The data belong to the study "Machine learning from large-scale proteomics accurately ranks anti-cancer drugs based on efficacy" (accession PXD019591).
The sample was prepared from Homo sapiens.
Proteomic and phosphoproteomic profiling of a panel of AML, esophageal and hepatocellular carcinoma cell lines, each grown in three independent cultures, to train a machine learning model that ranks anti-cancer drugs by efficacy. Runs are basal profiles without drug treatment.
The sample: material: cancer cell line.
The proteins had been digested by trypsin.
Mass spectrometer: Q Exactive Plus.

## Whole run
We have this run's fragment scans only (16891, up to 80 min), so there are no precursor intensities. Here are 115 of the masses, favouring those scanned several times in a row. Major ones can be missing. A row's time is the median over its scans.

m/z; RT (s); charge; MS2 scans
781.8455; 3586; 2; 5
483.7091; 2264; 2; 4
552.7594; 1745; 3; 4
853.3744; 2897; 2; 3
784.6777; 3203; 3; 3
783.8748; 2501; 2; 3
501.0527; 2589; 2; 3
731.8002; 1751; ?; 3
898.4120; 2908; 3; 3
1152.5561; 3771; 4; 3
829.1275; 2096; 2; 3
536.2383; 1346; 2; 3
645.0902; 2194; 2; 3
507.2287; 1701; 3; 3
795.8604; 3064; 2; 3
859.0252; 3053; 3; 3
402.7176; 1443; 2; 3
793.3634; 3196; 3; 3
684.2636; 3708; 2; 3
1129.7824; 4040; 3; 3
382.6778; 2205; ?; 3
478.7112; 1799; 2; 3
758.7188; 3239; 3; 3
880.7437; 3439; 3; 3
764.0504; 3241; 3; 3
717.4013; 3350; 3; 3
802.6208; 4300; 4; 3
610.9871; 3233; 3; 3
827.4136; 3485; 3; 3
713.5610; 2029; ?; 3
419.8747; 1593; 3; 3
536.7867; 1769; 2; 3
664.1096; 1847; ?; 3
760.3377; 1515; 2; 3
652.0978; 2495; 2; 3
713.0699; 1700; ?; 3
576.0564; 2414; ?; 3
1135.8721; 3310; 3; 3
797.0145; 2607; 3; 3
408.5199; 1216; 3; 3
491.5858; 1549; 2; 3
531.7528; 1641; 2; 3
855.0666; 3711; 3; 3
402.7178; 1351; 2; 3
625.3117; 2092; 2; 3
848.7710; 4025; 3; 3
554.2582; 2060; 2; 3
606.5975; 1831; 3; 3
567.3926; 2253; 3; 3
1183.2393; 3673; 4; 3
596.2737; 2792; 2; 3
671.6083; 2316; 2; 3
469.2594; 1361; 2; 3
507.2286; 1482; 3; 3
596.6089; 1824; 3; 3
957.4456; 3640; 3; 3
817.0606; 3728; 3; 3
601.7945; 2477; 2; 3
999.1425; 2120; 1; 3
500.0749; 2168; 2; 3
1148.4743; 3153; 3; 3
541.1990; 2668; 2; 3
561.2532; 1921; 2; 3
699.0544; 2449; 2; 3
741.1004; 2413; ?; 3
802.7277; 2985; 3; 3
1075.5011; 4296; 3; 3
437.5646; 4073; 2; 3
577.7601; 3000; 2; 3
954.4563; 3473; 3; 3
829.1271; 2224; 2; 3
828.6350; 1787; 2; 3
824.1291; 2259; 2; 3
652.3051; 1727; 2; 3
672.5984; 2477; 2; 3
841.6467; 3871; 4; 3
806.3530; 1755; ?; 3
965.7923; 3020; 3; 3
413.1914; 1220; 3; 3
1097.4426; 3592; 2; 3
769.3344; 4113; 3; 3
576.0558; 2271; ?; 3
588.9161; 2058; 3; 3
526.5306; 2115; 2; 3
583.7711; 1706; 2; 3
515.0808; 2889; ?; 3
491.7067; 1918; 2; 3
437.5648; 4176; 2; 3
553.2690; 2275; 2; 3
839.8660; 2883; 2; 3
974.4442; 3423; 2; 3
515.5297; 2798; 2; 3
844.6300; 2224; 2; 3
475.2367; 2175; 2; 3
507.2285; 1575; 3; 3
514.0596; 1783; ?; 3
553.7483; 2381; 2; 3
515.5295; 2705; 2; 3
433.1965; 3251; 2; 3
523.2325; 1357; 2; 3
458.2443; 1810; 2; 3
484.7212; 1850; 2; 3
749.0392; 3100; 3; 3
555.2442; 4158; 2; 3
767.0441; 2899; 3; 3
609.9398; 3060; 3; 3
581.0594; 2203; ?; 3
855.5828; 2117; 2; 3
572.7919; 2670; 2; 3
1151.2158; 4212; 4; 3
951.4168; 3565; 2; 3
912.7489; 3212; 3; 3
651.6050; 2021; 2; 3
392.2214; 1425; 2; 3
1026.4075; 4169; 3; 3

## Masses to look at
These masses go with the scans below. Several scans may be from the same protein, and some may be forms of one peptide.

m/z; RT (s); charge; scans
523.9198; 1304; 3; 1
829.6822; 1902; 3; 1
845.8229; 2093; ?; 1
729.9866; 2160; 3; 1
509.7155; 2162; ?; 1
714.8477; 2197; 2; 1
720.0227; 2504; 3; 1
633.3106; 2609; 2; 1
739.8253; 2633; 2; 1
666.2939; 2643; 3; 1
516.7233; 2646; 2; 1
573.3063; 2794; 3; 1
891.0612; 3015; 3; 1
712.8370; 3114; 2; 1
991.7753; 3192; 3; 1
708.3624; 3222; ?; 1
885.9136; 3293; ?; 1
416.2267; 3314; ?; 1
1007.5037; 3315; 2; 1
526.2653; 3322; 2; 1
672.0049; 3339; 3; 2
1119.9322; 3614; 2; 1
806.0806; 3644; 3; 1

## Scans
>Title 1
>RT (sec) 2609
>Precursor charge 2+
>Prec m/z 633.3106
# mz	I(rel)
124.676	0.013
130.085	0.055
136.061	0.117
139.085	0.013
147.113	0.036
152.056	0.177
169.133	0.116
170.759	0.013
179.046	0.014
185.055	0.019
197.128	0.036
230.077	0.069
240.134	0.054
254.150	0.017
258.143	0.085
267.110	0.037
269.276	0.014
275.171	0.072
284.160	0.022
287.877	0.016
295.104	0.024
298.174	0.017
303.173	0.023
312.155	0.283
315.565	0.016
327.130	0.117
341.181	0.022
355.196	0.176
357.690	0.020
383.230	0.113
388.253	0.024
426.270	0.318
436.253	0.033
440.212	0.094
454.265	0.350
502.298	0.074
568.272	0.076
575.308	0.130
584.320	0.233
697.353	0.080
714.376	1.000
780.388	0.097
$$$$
Explained peaks: 147.113 -> y1 +K, 275.171 -> y2 +Q, 388.253 -> y3 +I, 502.298 -> y4 +N, 714.376 -> y6 +PD, 357.690 -> y6++, 295.104 -> b2 +T[Phospho]I, 130.085 -> y1-NH3, 258.143 -> y2-NH3, 697.353 -> y6-NH3, 197.128 -> b2-H3PO4, 298.174 -> b3-H3PO4, 355.196 -> b4-H3PO4, 454.265 -> b5-H3PO4, 780.388 -> b8-H3PO4, 267.110 -> a2, 584.320 -> p-H3PO4++, 230.077 -> int(DN), 254.150 -> int(GVP), 312.155 -> int(VPD), 327.130 -> int(PDN), 440.212 -> int(PDNI), 568.272 -> int(PDNIQ)
Suggested sequence: T[Phospho]ITGVPDNIQK (prob. 95%) or TIT[Phospho]GVPDNIQK (prob. 5%)
From: Isoform 2 of NHS-like protein 1 (NHSL1, Q5SYE7-2)

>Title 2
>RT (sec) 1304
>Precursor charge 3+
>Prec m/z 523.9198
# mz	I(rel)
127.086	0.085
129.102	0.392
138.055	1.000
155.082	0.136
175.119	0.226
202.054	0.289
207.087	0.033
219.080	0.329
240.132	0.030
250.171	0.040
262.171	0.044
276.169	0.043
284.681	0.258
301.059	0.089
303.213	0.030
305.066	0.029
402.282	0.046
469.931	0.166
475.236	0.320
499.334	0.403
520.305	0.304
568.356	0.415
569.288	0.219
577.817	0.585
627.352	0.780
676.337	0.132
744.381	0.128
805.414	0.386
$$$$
Explained peaks: 175.119 -> y1 +R, 303.213 -> y2 +K, 402.282 -> y3 +V, 499.334 -> y4 +P, 250.171 -> y4++, 569.288 -> y9++, 676.337 -> y11++ +VD, 219.080 -> b2 +AM[Oxidation], 568.356 -> y5-H3PO4, 284.681 -> y5-H3PO4++, 520.305 -> y9-H3PO4++, 577.817 -> y10-H3PO4++, 627.352 -> y11-H3PO4++, 155.082 -> b2-CH4SO
Suggested sequence: AM[Oxidation]VDSQQKS[Phospho]PVKR (prob. 99%)
From: Isoform 3 of Dystonin (DST, Q03001-3) (or a close relative)

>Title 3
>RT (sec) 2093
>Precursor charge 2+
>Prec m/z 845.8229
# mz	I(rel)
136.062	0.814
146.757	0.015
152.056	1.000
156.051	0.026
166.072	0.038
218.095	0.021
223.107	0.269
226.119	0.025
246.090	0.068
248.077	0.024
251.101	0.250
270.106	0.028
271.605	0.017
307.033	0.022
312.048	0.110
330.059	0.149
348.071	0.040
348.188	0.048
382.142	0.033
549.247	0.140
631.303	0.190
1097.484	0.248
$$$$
Explained peaks: 348.188 -> y3 +SNK, 631.303 -> y6 +PAD, 251.101 -> b2 +SY, 382.142 -> b3 +M, 1097.484 -> y11-H3PO4, 549.247 -> y11-H3PO4++, 223.107 -> a2, 270.106 -> int(PGD)
Suggested sequence: SYMNPGDQS[Phospho]PADSNK (prob. 90%)
From: Transcription factor AP-2 gamma (TFAP2C, Q92754)

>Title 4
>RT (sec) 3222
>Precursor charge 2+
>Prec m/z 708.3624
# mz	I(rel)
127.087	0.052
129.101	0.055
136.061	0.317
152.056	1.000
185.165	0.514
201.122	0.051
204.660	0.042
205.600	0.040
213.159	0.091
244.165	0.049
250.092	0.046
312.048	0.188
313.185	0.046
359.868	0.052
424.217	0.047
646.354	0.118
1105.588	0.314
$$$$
Explained peaks: 244.165 -> y2 +PK, 213.159 -> b2 +VI, 129.101 -> y1-H2O, 313.185 -> y3-H3PO4, 646.354 -> y6-H3PO4, 1105.588 -> y11-H3PO4, 185.165 -> a2
Suggested sequence: VISGTTLGYLS[Phospho]PK (prob. 90%)
From: Double-stranded RNA-binding protein Staufen homolog 2 (STAU2, Q9NUL3)

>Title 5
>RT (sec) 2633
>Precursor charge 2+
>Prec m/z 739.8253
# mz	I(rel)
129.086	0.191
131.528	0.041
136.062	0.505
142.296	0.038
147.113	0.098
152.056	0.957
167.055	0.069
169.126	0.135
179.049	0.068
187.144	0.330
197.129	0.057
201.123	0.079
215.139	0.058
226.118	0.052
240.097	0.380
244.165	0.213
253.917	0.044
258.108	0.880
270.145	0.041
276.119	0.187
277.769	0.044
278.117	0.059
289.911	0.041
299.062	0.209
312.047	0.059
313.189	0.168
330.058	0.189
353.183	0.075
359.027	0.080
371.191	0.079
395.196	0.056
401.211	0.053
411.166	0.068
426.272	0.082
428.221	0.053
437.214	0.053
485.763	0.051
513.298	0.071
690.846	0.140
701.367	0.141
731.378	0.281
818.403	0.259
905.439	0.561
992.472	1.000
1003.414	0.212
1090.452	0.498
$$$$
Explained peaks: 147.113 -> y1 +K, 244.165 -> y2 +P, 411.166 -> y3 +S[Phospho], 1003.414 -> y9, 1090.452 -> y10 +S, 276.119 -> b3 +SST, 313.189 -> y3-H3PO4, 426.272 -> y4-H3PO4, 513.298 -> y5-H3PO4, 731.378 -> y7-H3PO4, 818.403 -> y8-H3PO4, 905.439 -> y9-H3PO4, 992.472 -> y10-H3PO4, 258.108 -> b3-H2O, 371.191 -> b4-H2O, 187.144 -> int(TL-CO), 197.129 -> int(TL-H2O), 201.123 -> int(LS), 215.139 -> int(TL)
Suggested sequence: SSTLSSSSMSLS[Phospho]PK (prob. 99%)
From: T-box transcription factor TBX3 (TBX3, O15119)

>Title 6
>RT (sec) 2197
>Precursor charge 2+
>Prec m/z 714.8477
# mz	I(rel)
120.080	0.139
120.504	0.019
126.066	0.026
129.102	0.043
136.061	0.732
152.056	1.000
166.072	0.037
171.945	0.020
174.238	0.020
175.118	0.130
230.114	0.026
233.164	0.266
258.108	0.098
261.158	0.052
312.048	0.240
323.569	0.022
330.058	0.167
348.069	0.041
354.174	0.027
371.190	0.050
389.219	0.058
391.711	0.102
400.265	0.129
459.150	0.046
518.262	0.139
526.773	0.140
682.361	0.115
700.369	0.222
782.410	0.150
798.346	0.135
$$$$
Explained peaks: 175.118 -> y1 +R, 400.265 -> y3 +PK, 798.346 -> y7, 261.158 -> b2 +FI, 389.219 -> b3 +Q, 518.262 -> b4 +E, 700.369 -> b6-H2O, 233.164 -> a2, 371.190 -> int(IQE), 120.080 -> imm(F)
Suggested sequence: FIQELSGSS[Phospho]PKR (prob. 80%) or FIQELSGS[Phospho]SPKR (prob. 10%) or FIQELS[Phospho]GSSPKR (prob. 5%)
From: Transcription factor AP-4 (TFAP4, Q01664)

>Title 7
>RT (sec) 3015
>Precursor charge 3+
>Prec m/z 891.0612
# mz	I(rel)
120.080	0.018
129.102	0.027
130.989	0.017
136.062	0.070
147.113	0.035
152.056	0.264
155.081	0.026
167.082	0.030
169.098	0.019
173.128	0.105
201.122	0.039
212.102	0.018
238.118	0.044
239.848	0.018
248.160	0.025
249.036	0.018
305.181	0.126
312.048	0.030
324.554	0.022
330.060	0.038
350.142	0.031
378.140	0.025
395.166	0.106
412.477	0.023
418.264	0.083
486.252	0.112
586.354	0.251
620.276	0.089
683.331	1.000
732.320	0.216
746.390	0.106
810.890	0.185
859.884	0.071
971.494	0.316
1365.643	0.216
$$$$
Explained peaks: 147.113 -> y1 +K, 248.160 -> y2 +T, 305.181 -> y3 +G, 418.264 -> y4 +L, 586.354 -> y6 +PA, 746.390 -> y7 +C[Carbamidomethyl], 971.494 -> y10 +PGA, 486.252 -> y10++, 732.320 -> y16++, 859.884 -> y19++ +PSA, 201.122 -> b2 +SI, 129.102 -> y1-H2O, 1365.643 -> y16-H3PO4, 683.331 -> y16-H3PO4++, 810.890 -> y19-H3PO4++, 173.128 -> a2, 155.081 -> int(PG), 169.098 -> int(AP), 212.102 -> int(PGG), 120.080 -> imm(F)
Suggested sequence: SISSSSFGAEPSAPGGGGS[Phospho]PGAC[Carbamidomethyl]PALGTK (prob. 90%)
From: Reticulon-3 (RTN3, O95197)

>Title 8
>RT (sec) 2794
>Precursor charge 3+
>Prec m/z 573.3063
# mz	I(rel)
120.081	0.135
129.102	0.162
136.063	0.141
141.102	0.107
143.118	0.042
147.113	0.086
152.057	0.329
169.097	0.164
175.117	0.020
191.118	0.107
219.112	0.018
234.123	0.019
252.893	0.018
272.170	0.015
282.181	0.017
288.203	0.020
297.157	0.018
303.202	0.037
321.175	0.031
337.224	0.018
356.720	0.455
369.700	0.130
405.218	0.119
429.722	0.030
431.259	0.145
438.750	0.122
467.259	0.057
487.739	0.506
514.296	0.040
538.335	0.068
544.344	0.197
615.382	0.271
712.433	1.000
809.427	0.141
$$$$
Explained peaks: 147.113 -> y1 +K, 303.202 -> y3 +GV, 431.259 -> y5 +GA, 544.344 -> y6 +L, 615.382 -> y7 +A, 712.433 -> y8 +P, 356.720 -> y8++, 219.112 -> b2 +AF, 129.102 -> y1-H2O, 321.175 -> b6-H3PO4++, 369.700 -> b7-H3PO4++, 809.427 -> b8-H3PO4, 405.218 -> b8-H3PO4++, 191.118 -> a2, 141.102 -> int(PA-CO), 169.097 -> int(PA), 282.181 -> int(PAL), 467.259 -> int(PALGAG), 120.081 -> imm(F)
Suggested sequence: AFKQS[Phospho]PPAVPALGAGVK (prob. 99%)
From: Tumor protein p73 (TP73, O15350)

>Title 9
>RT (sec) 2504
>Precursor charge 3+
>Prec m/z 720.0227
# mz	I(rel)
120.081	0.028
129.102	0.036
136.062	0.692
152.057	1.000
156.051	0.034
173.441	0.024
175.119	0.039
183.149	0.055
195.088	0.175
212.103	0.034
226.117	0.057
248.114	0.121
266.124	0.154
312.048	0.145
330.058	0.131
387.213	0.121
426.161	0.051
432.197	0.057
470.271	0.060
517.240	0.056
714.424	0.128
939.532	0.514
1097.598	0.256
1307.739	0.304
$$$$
Explained peaks: 175.119 -> y1 +R, 714.424 -> y8, 939.532 -> y10 +PQ, 470.271 -> y10++, 1097.598 -> y12 +SA, 1307.739 -> y14 +PI, 195.088 -> b2 +HG, 266.124 -> b3 +A, 426.161 -> b8++, 248.114 -> b3-H2O, 432.197 -> b5-H3PO4, 226.117 -> int(PQ)
Suggested sequence: HGAPS[Phospho]PSHPISAPQAAAAAALR (prob. 70%) or HGAPSPS[Phospho]HPISAPQAAAAAALR (prob. 15%)
From: Nuclear pore complex protein Nup214 (NUP214, P35658)

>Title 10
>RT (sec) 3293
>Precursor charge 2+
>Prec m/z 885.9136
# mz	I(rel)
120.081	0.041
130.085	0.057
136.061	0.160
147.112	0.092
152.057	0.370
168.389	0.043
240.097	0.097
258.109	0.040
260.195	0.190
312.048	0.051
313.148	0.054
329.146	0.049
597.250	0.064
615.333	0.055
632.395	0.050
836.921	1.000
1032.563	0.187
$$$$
Explained peaks: 147.112 -> y1 +K, 260.195 -> y2 +L, 632.395 -> y6, 1032.563 -> y10, 258.109 -> b3 +[Acetyl]-ASG, 329.146 -> b4 +A, 130.085 -> y1-NH3, 615.333 -> y12-H3PO4++, 240.097 -> b3-H2O, 836.921 -> p-H3PO4++
Suggested sequence: [Acetyl]-ASGADS[Phospho]KGDDLSTAILK (prob. 85%)
From: Transitional endoplasmic reticulum ATPase (VCP, P55072)

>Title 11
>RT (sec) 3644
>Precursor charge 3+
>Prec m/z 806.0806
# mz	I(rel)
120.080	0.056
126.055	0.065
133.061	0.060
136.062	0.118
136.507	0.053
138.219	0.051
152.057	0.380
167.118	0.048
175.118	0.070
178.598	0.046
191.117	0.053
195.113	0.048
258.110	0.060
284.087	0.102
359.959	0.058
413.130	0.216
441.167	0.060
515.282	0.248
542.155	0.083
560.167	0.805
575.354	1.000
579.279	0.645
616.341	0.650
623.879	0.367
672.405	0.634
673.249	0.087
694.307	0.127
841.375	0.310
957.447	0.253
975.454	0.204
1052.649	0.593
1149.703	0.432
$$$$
Explained peaks: 175.118 -> y1 +R, 616.341 -> y6, 1052.649 -> y10, 1149.703 -> y11 +P, 575.354 -> y11++, 623.879 -> y12++ +P, 672.405 -> y13++ +P, 975.454 -> b10-H3PO4, 167.118 -> int(PP-CO), 195.113 -> int(PP)
Suggested sequence: S[Phospho]PSDPSHVSVPPPPLLLPAATTR (prob. 70%) or SPS[Phospho]DPSHVSVPPPPLLLPAATTR (prob. 5%) or SPSDPSHVS[Phospho]VPPPPLLLPAATTR (prob. 5%) or SPSDPS[Phospho]HVSVPPPPLLLPAATTR (prob. 5%)
From: Polyhomeotic-like protein 3 (PHC3, Q8NDX5)

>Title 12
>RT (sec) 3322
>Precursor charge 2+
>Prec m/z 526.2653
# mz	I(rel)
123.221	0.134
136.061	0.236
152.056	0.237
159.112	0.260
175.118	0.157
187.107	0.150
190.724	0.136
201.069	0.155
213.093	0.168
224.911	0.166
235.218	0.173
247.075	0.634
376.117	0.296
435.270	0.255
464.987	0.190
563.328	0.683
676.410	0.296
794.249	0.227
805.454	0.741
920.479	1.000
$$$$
Explained peaks: 175.118 -> y1 +R, 435.270 -> y3 +LF, 563.328 -> y4 +Q, 676.410 -> y5 +L, 805.454 -> y6 +E, 920.479 -> y7 +D, 247.075 -> b2 +MD, 376.117 -> b3 +E
Suggested sequence: MDELQLFR (prob. 99%)
From: Transitional endoplasmic reticulum ATPase (VCP, P55072)

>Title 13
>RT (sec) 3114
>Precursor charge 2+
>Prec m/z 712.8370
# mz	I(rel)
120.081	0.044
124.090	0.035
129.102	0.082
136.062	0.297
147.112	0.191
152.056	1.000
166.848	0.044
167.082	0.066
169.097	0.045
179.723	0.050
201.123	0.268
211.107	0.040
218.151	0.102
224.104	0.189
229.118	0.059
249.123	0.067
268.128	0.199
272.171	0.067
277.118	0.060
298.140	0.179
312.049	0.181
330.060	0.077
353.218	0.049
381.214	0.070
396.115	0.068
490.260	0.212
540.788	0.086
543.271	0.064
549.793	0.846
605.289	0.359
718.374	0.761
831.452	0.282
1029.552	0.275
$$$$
Explained peaks: 147.112 -> y1 +K, 218.151 -> y2 +A, 490.260 -> y5 +NSA, 605.289 -> y6 +D, 718.374 -> y7 +I, 831.452 -> y8 +L, 1029.552 -> y10 +PT, 229.118 -> b2 +DL, 396.115 -> b3 +S[Phospho], 129.102 -> y1-H2O, 549.793 -> y11-H3PO4++, 211.107 -> b2-H2O, 298.140 -> b3-H3PO4, 201.123 -> a2
Suggested sequence: DLS[Phospho]PTLIDNSAAK (prob. 99%)
From: CTTNBP2 N-terminal-like protein (CTTNBP2NL, Q9P2B4)

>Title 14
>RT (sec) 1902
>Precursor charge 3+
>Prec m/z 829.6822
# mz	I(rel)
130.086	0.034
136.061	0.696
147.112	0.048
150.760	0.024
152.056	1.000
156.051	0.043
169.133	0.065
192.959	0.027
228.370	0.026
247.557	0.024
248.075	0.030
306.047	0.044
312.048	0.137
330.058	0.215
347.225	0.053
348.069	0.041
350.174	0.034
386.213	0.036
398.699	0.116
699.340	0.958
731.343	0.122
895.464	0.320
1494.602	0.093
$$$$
Explained peaks: 147.112 -> y1 +K, 347.225 -> y3 +TV, 699.340 -> b6, 350.174 -> b6++, 398.699 -> b7++ +P, 895.464 -> b8 +V, 130.086 -> y1-NH3, 1494.602 -> y13-H3PO4
Suggested sequence: RPTETNPVTSNS[Phospho]DEEC[Carbamidomethyl]NETVK (prob. 35%) or RPTETNPVTS[Phospho]NSDEEC[Carbamidomethyl]NETVK (prob. 35%) or RPTETNPVT[Phospho]SNSDEEC[Carbamidomethyl]NETVK (prob. 15%)
From: Transcriptional regulator ATRX (ATRX, P46100)

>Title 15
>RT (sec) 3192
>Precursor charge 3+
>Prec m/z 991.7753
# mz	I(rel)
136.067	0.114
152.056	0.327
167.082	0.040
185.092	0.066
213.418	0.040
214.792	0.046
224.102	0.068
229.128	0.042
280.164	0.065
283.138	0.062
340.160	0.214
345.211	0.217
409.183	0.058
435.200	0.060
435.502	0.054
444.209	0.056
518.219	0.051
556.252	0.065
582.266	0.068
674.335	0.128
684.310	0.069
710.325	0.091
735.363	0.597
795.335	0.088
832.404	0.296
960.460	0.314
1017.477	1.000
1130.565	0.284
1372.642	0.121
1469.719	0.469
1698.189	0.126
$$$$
Explained peaks: 674.335 -> y6, 832.404 -> y8 +SA, 960.460 -> y10 +GA, 1017.477 -> y11 +G, 1130.565 -> y12 +L, 1469.719 -> y16, 735.363 -> y16++, 229.128 -> y2-NH3, 283.138 -> int(PGQ), 340.160 -> int(PGGQ)
Suggested sequence: TS[Phospho]PGQFGALGAC[Carbamidomethyl]YNPGGQLGGASAGAYHAR (prob. 55%) or T[Phospho]SPGQFGALGAC[Carbamidomethyl]YNPGGQLGGASAGAYHAR (prob. 5%)
From: Forkhead box protein E1 (FOXE1, O00358), if the peptide is right

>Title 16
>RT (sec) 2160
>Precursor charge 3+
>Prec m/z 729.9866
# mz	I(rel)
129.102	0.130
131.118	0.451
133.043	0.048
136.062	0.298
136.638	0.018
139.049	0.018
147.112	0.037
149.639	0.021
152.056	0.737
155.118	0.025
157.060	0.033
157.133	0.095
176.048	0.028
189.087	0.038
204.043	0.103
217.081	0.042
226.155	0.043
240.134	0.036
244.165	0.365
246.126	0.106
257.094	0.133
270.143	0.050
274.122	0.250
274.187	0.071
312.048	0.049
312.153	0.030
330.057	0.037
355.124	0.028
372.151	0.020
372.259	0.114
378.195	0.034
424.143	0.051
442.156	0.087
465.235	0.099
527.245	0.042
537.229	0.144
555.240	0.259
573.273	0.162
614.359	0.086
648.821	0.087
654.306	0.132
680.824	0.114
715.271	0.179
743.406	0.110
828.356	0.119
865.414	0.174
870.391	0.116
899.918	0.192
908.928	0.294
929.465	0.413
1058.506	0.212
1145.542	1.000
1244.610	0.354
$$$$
Explained peaks: 147.112 -> y1 +K, 244.165 -> y2 +P, 372.259 -> y3 +K, 614.359 -> y5 +NQ, 743.406 -> y6 +E, 929.465 -> y8 +GE, 465.235 -> y8++, 1058.506 -> y9 +E, 1145.542 -> y10 +S, 573.273 -> y10++, 1244.610 -> y11 +V, 274.122 -> b2 +LC[Carbamidomethyl], 129.102 -> y1-H2O, 226.155 -> y2-H2O, 865.414 -> y16-H3PO4++, 908.928 -> y17-H3PO4++, 246.126 -> a2, 189.087 -> int(DT-CO), 217.081 -> int(DT), 372.151 -> int(ENQ), 133.043 -> imm(C(cam))
Suggested sequence: LC[Carbamidomethyl]SSS[Phospho]DTLVSEGEENQKPK (prob. 45%) or LC[Carbamidomethyl]SS[Phospho]SDTLVSEGEENQKPK (prob. 45%) or LC[Carbamidomethyl]S[Phospho]SSDTLVSEGEENQKPK (prob. 5%)
From: Protein FAM83B (FAM83B, Q5T0W9)

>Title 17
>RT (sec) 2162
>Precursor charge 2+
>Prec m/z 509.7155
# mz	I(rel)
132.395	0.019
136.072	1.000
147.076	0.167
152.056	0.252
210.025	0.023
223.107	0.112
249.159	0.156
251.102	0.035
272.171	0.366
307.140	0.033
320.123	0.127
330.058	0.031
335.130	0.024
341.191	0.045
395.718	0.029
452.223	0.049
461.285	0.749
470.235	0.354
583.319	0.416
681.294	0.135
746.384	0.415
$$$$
Explained peaks: 272.171 -> y2 +PR, 681.294 -> y5 +LES[Phospho], 341.191 -> y3-H3PO4, 470.235 -> y4-H3PO4, 583.319 -> y5-H3PO4, 746.384 -> y6-H3PO4, 320.123 -> b3-H2O, 147.076 -> a2, 223.107 -> int(SY-CO), 251.102 -> int(SY)
Suggested sequence: SSYLES[Phospho]PR (prob. 99%)
From: YLP motif-containing protein 1 (YLPM1, P49750)

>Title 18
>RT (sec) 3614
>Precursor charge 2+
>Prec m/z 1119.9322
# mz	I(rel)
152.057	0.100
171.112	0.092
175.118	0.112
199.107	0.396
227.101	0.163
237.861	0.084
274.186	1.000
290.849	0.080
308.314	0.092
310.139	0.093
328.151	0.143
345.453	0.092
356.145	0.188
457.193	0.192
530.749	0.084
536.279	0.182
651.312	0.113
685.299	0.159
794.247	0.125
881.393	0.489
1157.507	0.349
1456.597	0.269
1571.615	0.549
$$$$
Explained peaks: 175.118 -> y1 +R, 274.186 -> y2 +V, 536.279 -> y4 +FD, 651.312 -> y5 +D, 881.393 -> y7 +TE, 1157.507 -> y9 +FE, 199.107 -> b2 +TP, 328.151 -> b3 +E, 457.193 -> b4 +E, 685.299 -> b6 +LD, 1456.597 -> y12-H3PO4, 1571.615 -> y13-H3PO4, 310.139 -> b3-H2O, 171.112 -> a2, 227.101 -> int(PE), 356.145 -> int(PEE)
Suggested sequence: TPEELDDS[Phospho]DFETEDFDVR (prob. 99%)
From: Catenin alpha-1 (CTNNA1, P35221)

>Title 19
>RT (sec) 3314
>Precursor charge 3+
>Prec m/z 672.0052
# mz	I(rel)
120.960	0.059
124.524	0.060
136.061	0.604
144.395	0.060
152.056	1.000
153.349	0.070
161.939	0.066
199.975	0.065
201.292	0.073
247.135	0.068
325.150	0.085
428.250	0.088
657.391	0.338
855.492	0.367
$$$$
Explained peaks: 657.391 -> y6, 855.492 -> y8 +PT, 428.250 -> y8++, 325.150 -> b4-H3PO4
Suggested sequence: S[Phospho]PASPLNNQGIPTPAQLTK (prob. 40%) or SPAS[Phospho]PLNNQGIPTPAQLTK (prob. 20%)
From: BTB/POZ domain-containing protein KCTD1 (KCTD1, Q719H9), if the peptide is right

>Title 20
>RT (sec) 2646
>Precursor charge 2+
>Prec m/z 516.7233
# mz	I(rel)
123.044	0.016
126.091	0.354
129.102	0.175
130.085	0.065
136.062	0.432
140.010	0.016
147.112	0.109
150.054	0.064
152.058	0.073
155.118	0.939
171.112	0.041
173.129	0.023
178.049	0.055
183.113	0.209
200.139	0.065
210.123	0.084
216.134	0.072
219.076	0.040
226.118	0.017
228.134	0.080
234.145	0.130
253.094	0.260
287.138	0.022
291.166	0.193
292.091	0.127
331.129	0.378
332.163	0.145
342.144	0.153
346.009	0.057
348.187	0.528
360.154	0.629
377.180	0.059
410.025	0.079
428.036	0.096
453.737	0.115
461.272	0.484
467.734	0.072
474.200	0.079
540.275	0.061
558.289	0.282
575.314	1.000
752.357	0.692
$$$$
Explained peaks: 147.112 -> y1 +K, 234.145 -> y2 +S, 291.166 -> y3 +G, 348.187 -> y4 +G, 129.102 -> y1-H2O, 130.085 -> y1-NH3, 216.134 -> y2-H2O, 467.734 -> p-H3PO4++
Suggested sequence: KPTY[Phospho]DGGSK (prob. 70%) or KPT[Phospho]YDGGSK (prob. 20%)
From: Titin (TTN, Q8WZ42)

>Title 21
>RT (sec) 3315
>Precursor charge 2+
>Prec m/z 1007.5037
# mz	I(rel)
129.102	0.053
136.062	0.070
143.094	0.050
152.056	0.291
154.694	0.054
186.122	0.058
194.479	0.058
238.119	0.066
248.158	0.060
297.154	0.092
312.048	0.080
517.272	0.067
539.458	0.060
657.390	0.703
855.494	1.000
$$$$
Explained peaks: 248.158 -> y2 +TK, 657.390 -> y6, 855.494 -> y8 +PT, 129.102 -> y1-H2O, 238.119 -> b3-H3PO4, 297.154 -> int(PAQ)
Suggested sequence: S[Phospho]PASPLNNQGIPTPAQLTK (prob. 45%) or SPAS[Phospho]PLNNQGIPTPAQLTK (prob. 15%)
From: BTB/POZ domain-containing protein KCTD1 (KCTD1, Q719H9), if the peptide is right

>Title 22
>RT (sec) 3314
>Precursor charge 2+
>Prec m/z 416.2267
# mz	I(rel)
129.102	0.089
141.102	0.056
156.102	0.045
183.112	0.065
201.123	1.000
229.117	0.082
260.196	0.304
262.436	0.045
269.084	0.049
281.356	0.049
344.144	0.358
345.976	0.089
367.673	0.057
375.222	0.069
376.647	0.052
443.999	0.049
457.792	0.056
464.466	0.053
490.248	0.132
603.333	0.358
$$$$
Explained peaks: 260.196 -> y2 +LK, 375.222 -> y3 +D, 490.248 -> y4 +D, 603.333 -> y5 +L, 229.117 -> b2 +DL, 129.102 -> y1-H2O, 201.123 -> a2, 344.144 -> int(LDD)
Suggested sequence: DLLDDLK (prob. 75%) or DLIDDLK (prob. 10%)
From: Annexin A5 (ANXA5, P08758) (or a close relative)

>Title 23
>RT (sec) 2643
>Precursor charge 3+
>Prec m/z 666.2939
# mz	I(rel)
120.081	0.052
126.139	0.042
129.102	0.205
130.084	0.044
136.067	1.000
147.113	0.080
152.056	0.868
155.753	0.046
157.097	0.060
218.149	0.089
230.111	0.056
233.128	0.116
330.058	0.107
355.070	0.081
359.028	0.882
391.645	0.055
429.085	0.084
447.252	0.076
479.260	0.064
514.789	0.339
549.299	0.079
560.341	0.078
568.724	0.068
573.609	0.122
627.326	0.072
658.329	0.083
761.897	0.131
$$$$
Explained peaks: 147.113 -> y1 +K, 218.149 -> y2 +A, 447.252 -> y4 +TQ, 560.341 -> y5 +L, 514.789 -> y9++, 129.102 -> y1-H2O, 130.084 -> y1-NH3, 549.299 -> y10-H3PO4++, 233.128 -> a2
Suggested sequence: YPS[Phospho]SISSS[Phospho]PQKDLTQAK (prob. 25%) or YPSS[Phospho]ISSS[Phospho]PQKDLTQAK (prob. 20%) or Y[Phospho]PSSISSS[Phospho]PQKDLTQAK (prob. 15%) or YPSSIS[Phospho]SS[Phospho]PQKDLTQAK (prob. 10%)
From: Ubiquitin-associated protein 2-like (UBAP2L, Q14157), if the peptide is right

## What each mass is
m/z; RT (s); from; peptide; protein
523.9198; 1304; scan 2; AM[Oxidation]VDSQQKS[Phospho]PVKR; DST (or a close relative)
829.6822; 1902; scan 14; RPTETNPVTSNS[Phospho]DEEC[Carbamidomethyl]NETVK (site uncertain); ATRX
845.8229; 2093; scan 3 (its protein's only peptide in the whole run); SYMNPGDQS[Phospho]PADSNK; TFAP2C (rests on one peptide)
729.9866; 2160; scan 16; LC[Carbamidomethyl]SSS[Phospho]DTLVSEGEENQKPK (site uncertain); FAM83B
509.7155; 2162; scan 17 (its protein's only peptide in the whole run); SSYLES[Phospho]PR; YLPM1 (rests on one peptide)
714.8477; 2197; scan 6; FIQELSGSS[Phospho]PKR (site uncertain); TFAP4
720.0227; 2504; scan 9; HGAPS[Phospho]PSHPISAPQAAAAAALR (site uncertain); NUP214
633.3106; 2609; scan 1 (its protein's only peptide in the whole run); T[Phospho]ITGVPDNIQK (site uncertain); NHSL1 (rests on one peptide)
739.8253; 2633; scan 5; SSTLSSSSMSLS[Phospho]PK; TBX3
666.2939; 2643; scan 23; YPS[Phospho]SISSS[Phospho]PQKDLTQAK (only a guess); UBAP2L, if the peptide is right
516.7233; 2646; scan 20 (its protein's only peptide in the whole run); KPTY[Phospho]DGGSK (site uncertain); TTN (rests on one peptide)
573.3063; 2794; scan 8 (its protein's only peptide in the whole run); AFKQS[Phospho]PPAVPALGAGVK; TP73 (rests on one peptide)
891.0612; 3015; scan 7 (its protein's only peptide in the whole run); SISSSSFGAEPSAPGGGGS[Phospho]PGAC[Carbamidomethyl]PALGTK; RTN3 (rests on one peptide)
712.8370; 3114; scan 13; DLS[Phospho]PTLIDNSAAK; CTTNBP2NL
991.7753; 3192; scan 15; TS[Phospho]PGQFGALGAC[Carbamidomethyl]YNPGGQLGGASAGAYHAR (uncertain); FOXE1, if the peptide is right
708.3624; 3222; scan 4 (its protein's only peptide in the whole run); VISGTTLGYLS[Phospho]PK; STAU2 (rests on one peptide)
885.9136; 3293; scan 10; [Acetyl]-ASGADS[Phospho]KGDDLSTAILK; VCP
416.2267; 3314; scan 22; DLLDDLK (I or L uncertain); ANXA5 (or a close relative)
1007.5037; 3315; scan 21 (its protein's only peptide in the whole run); S[Phospho]PASPLNNQGIPTPAQLTK (only a guess); KCTD1, if the peptide is right (rests on one peptide)
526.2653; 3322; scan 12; MDELQLFR; VCP
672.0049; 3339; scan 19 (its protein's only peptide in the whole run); S[Phospho]PASPLNNQGIPTPAQLTK (only a guess); KCTD1, if the peptide is right (rests on one peptide)
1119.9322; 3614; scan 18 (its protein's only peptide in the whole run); TPEELDDS[Phospho]DFETEDFDVR; CTNNA1 (rests on one peptide)
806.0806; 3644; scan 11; S[Phospho]PSDPSHVSVPPPPLLLPAATTR (site uncertain); PHC3

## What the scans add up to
- Scans 10 and 12: 2 peptides of Transitional endoplasmic reticulum ATPase (VCP, P55072). These scans cover residues 2-18 and 46-53 of its 806 residues.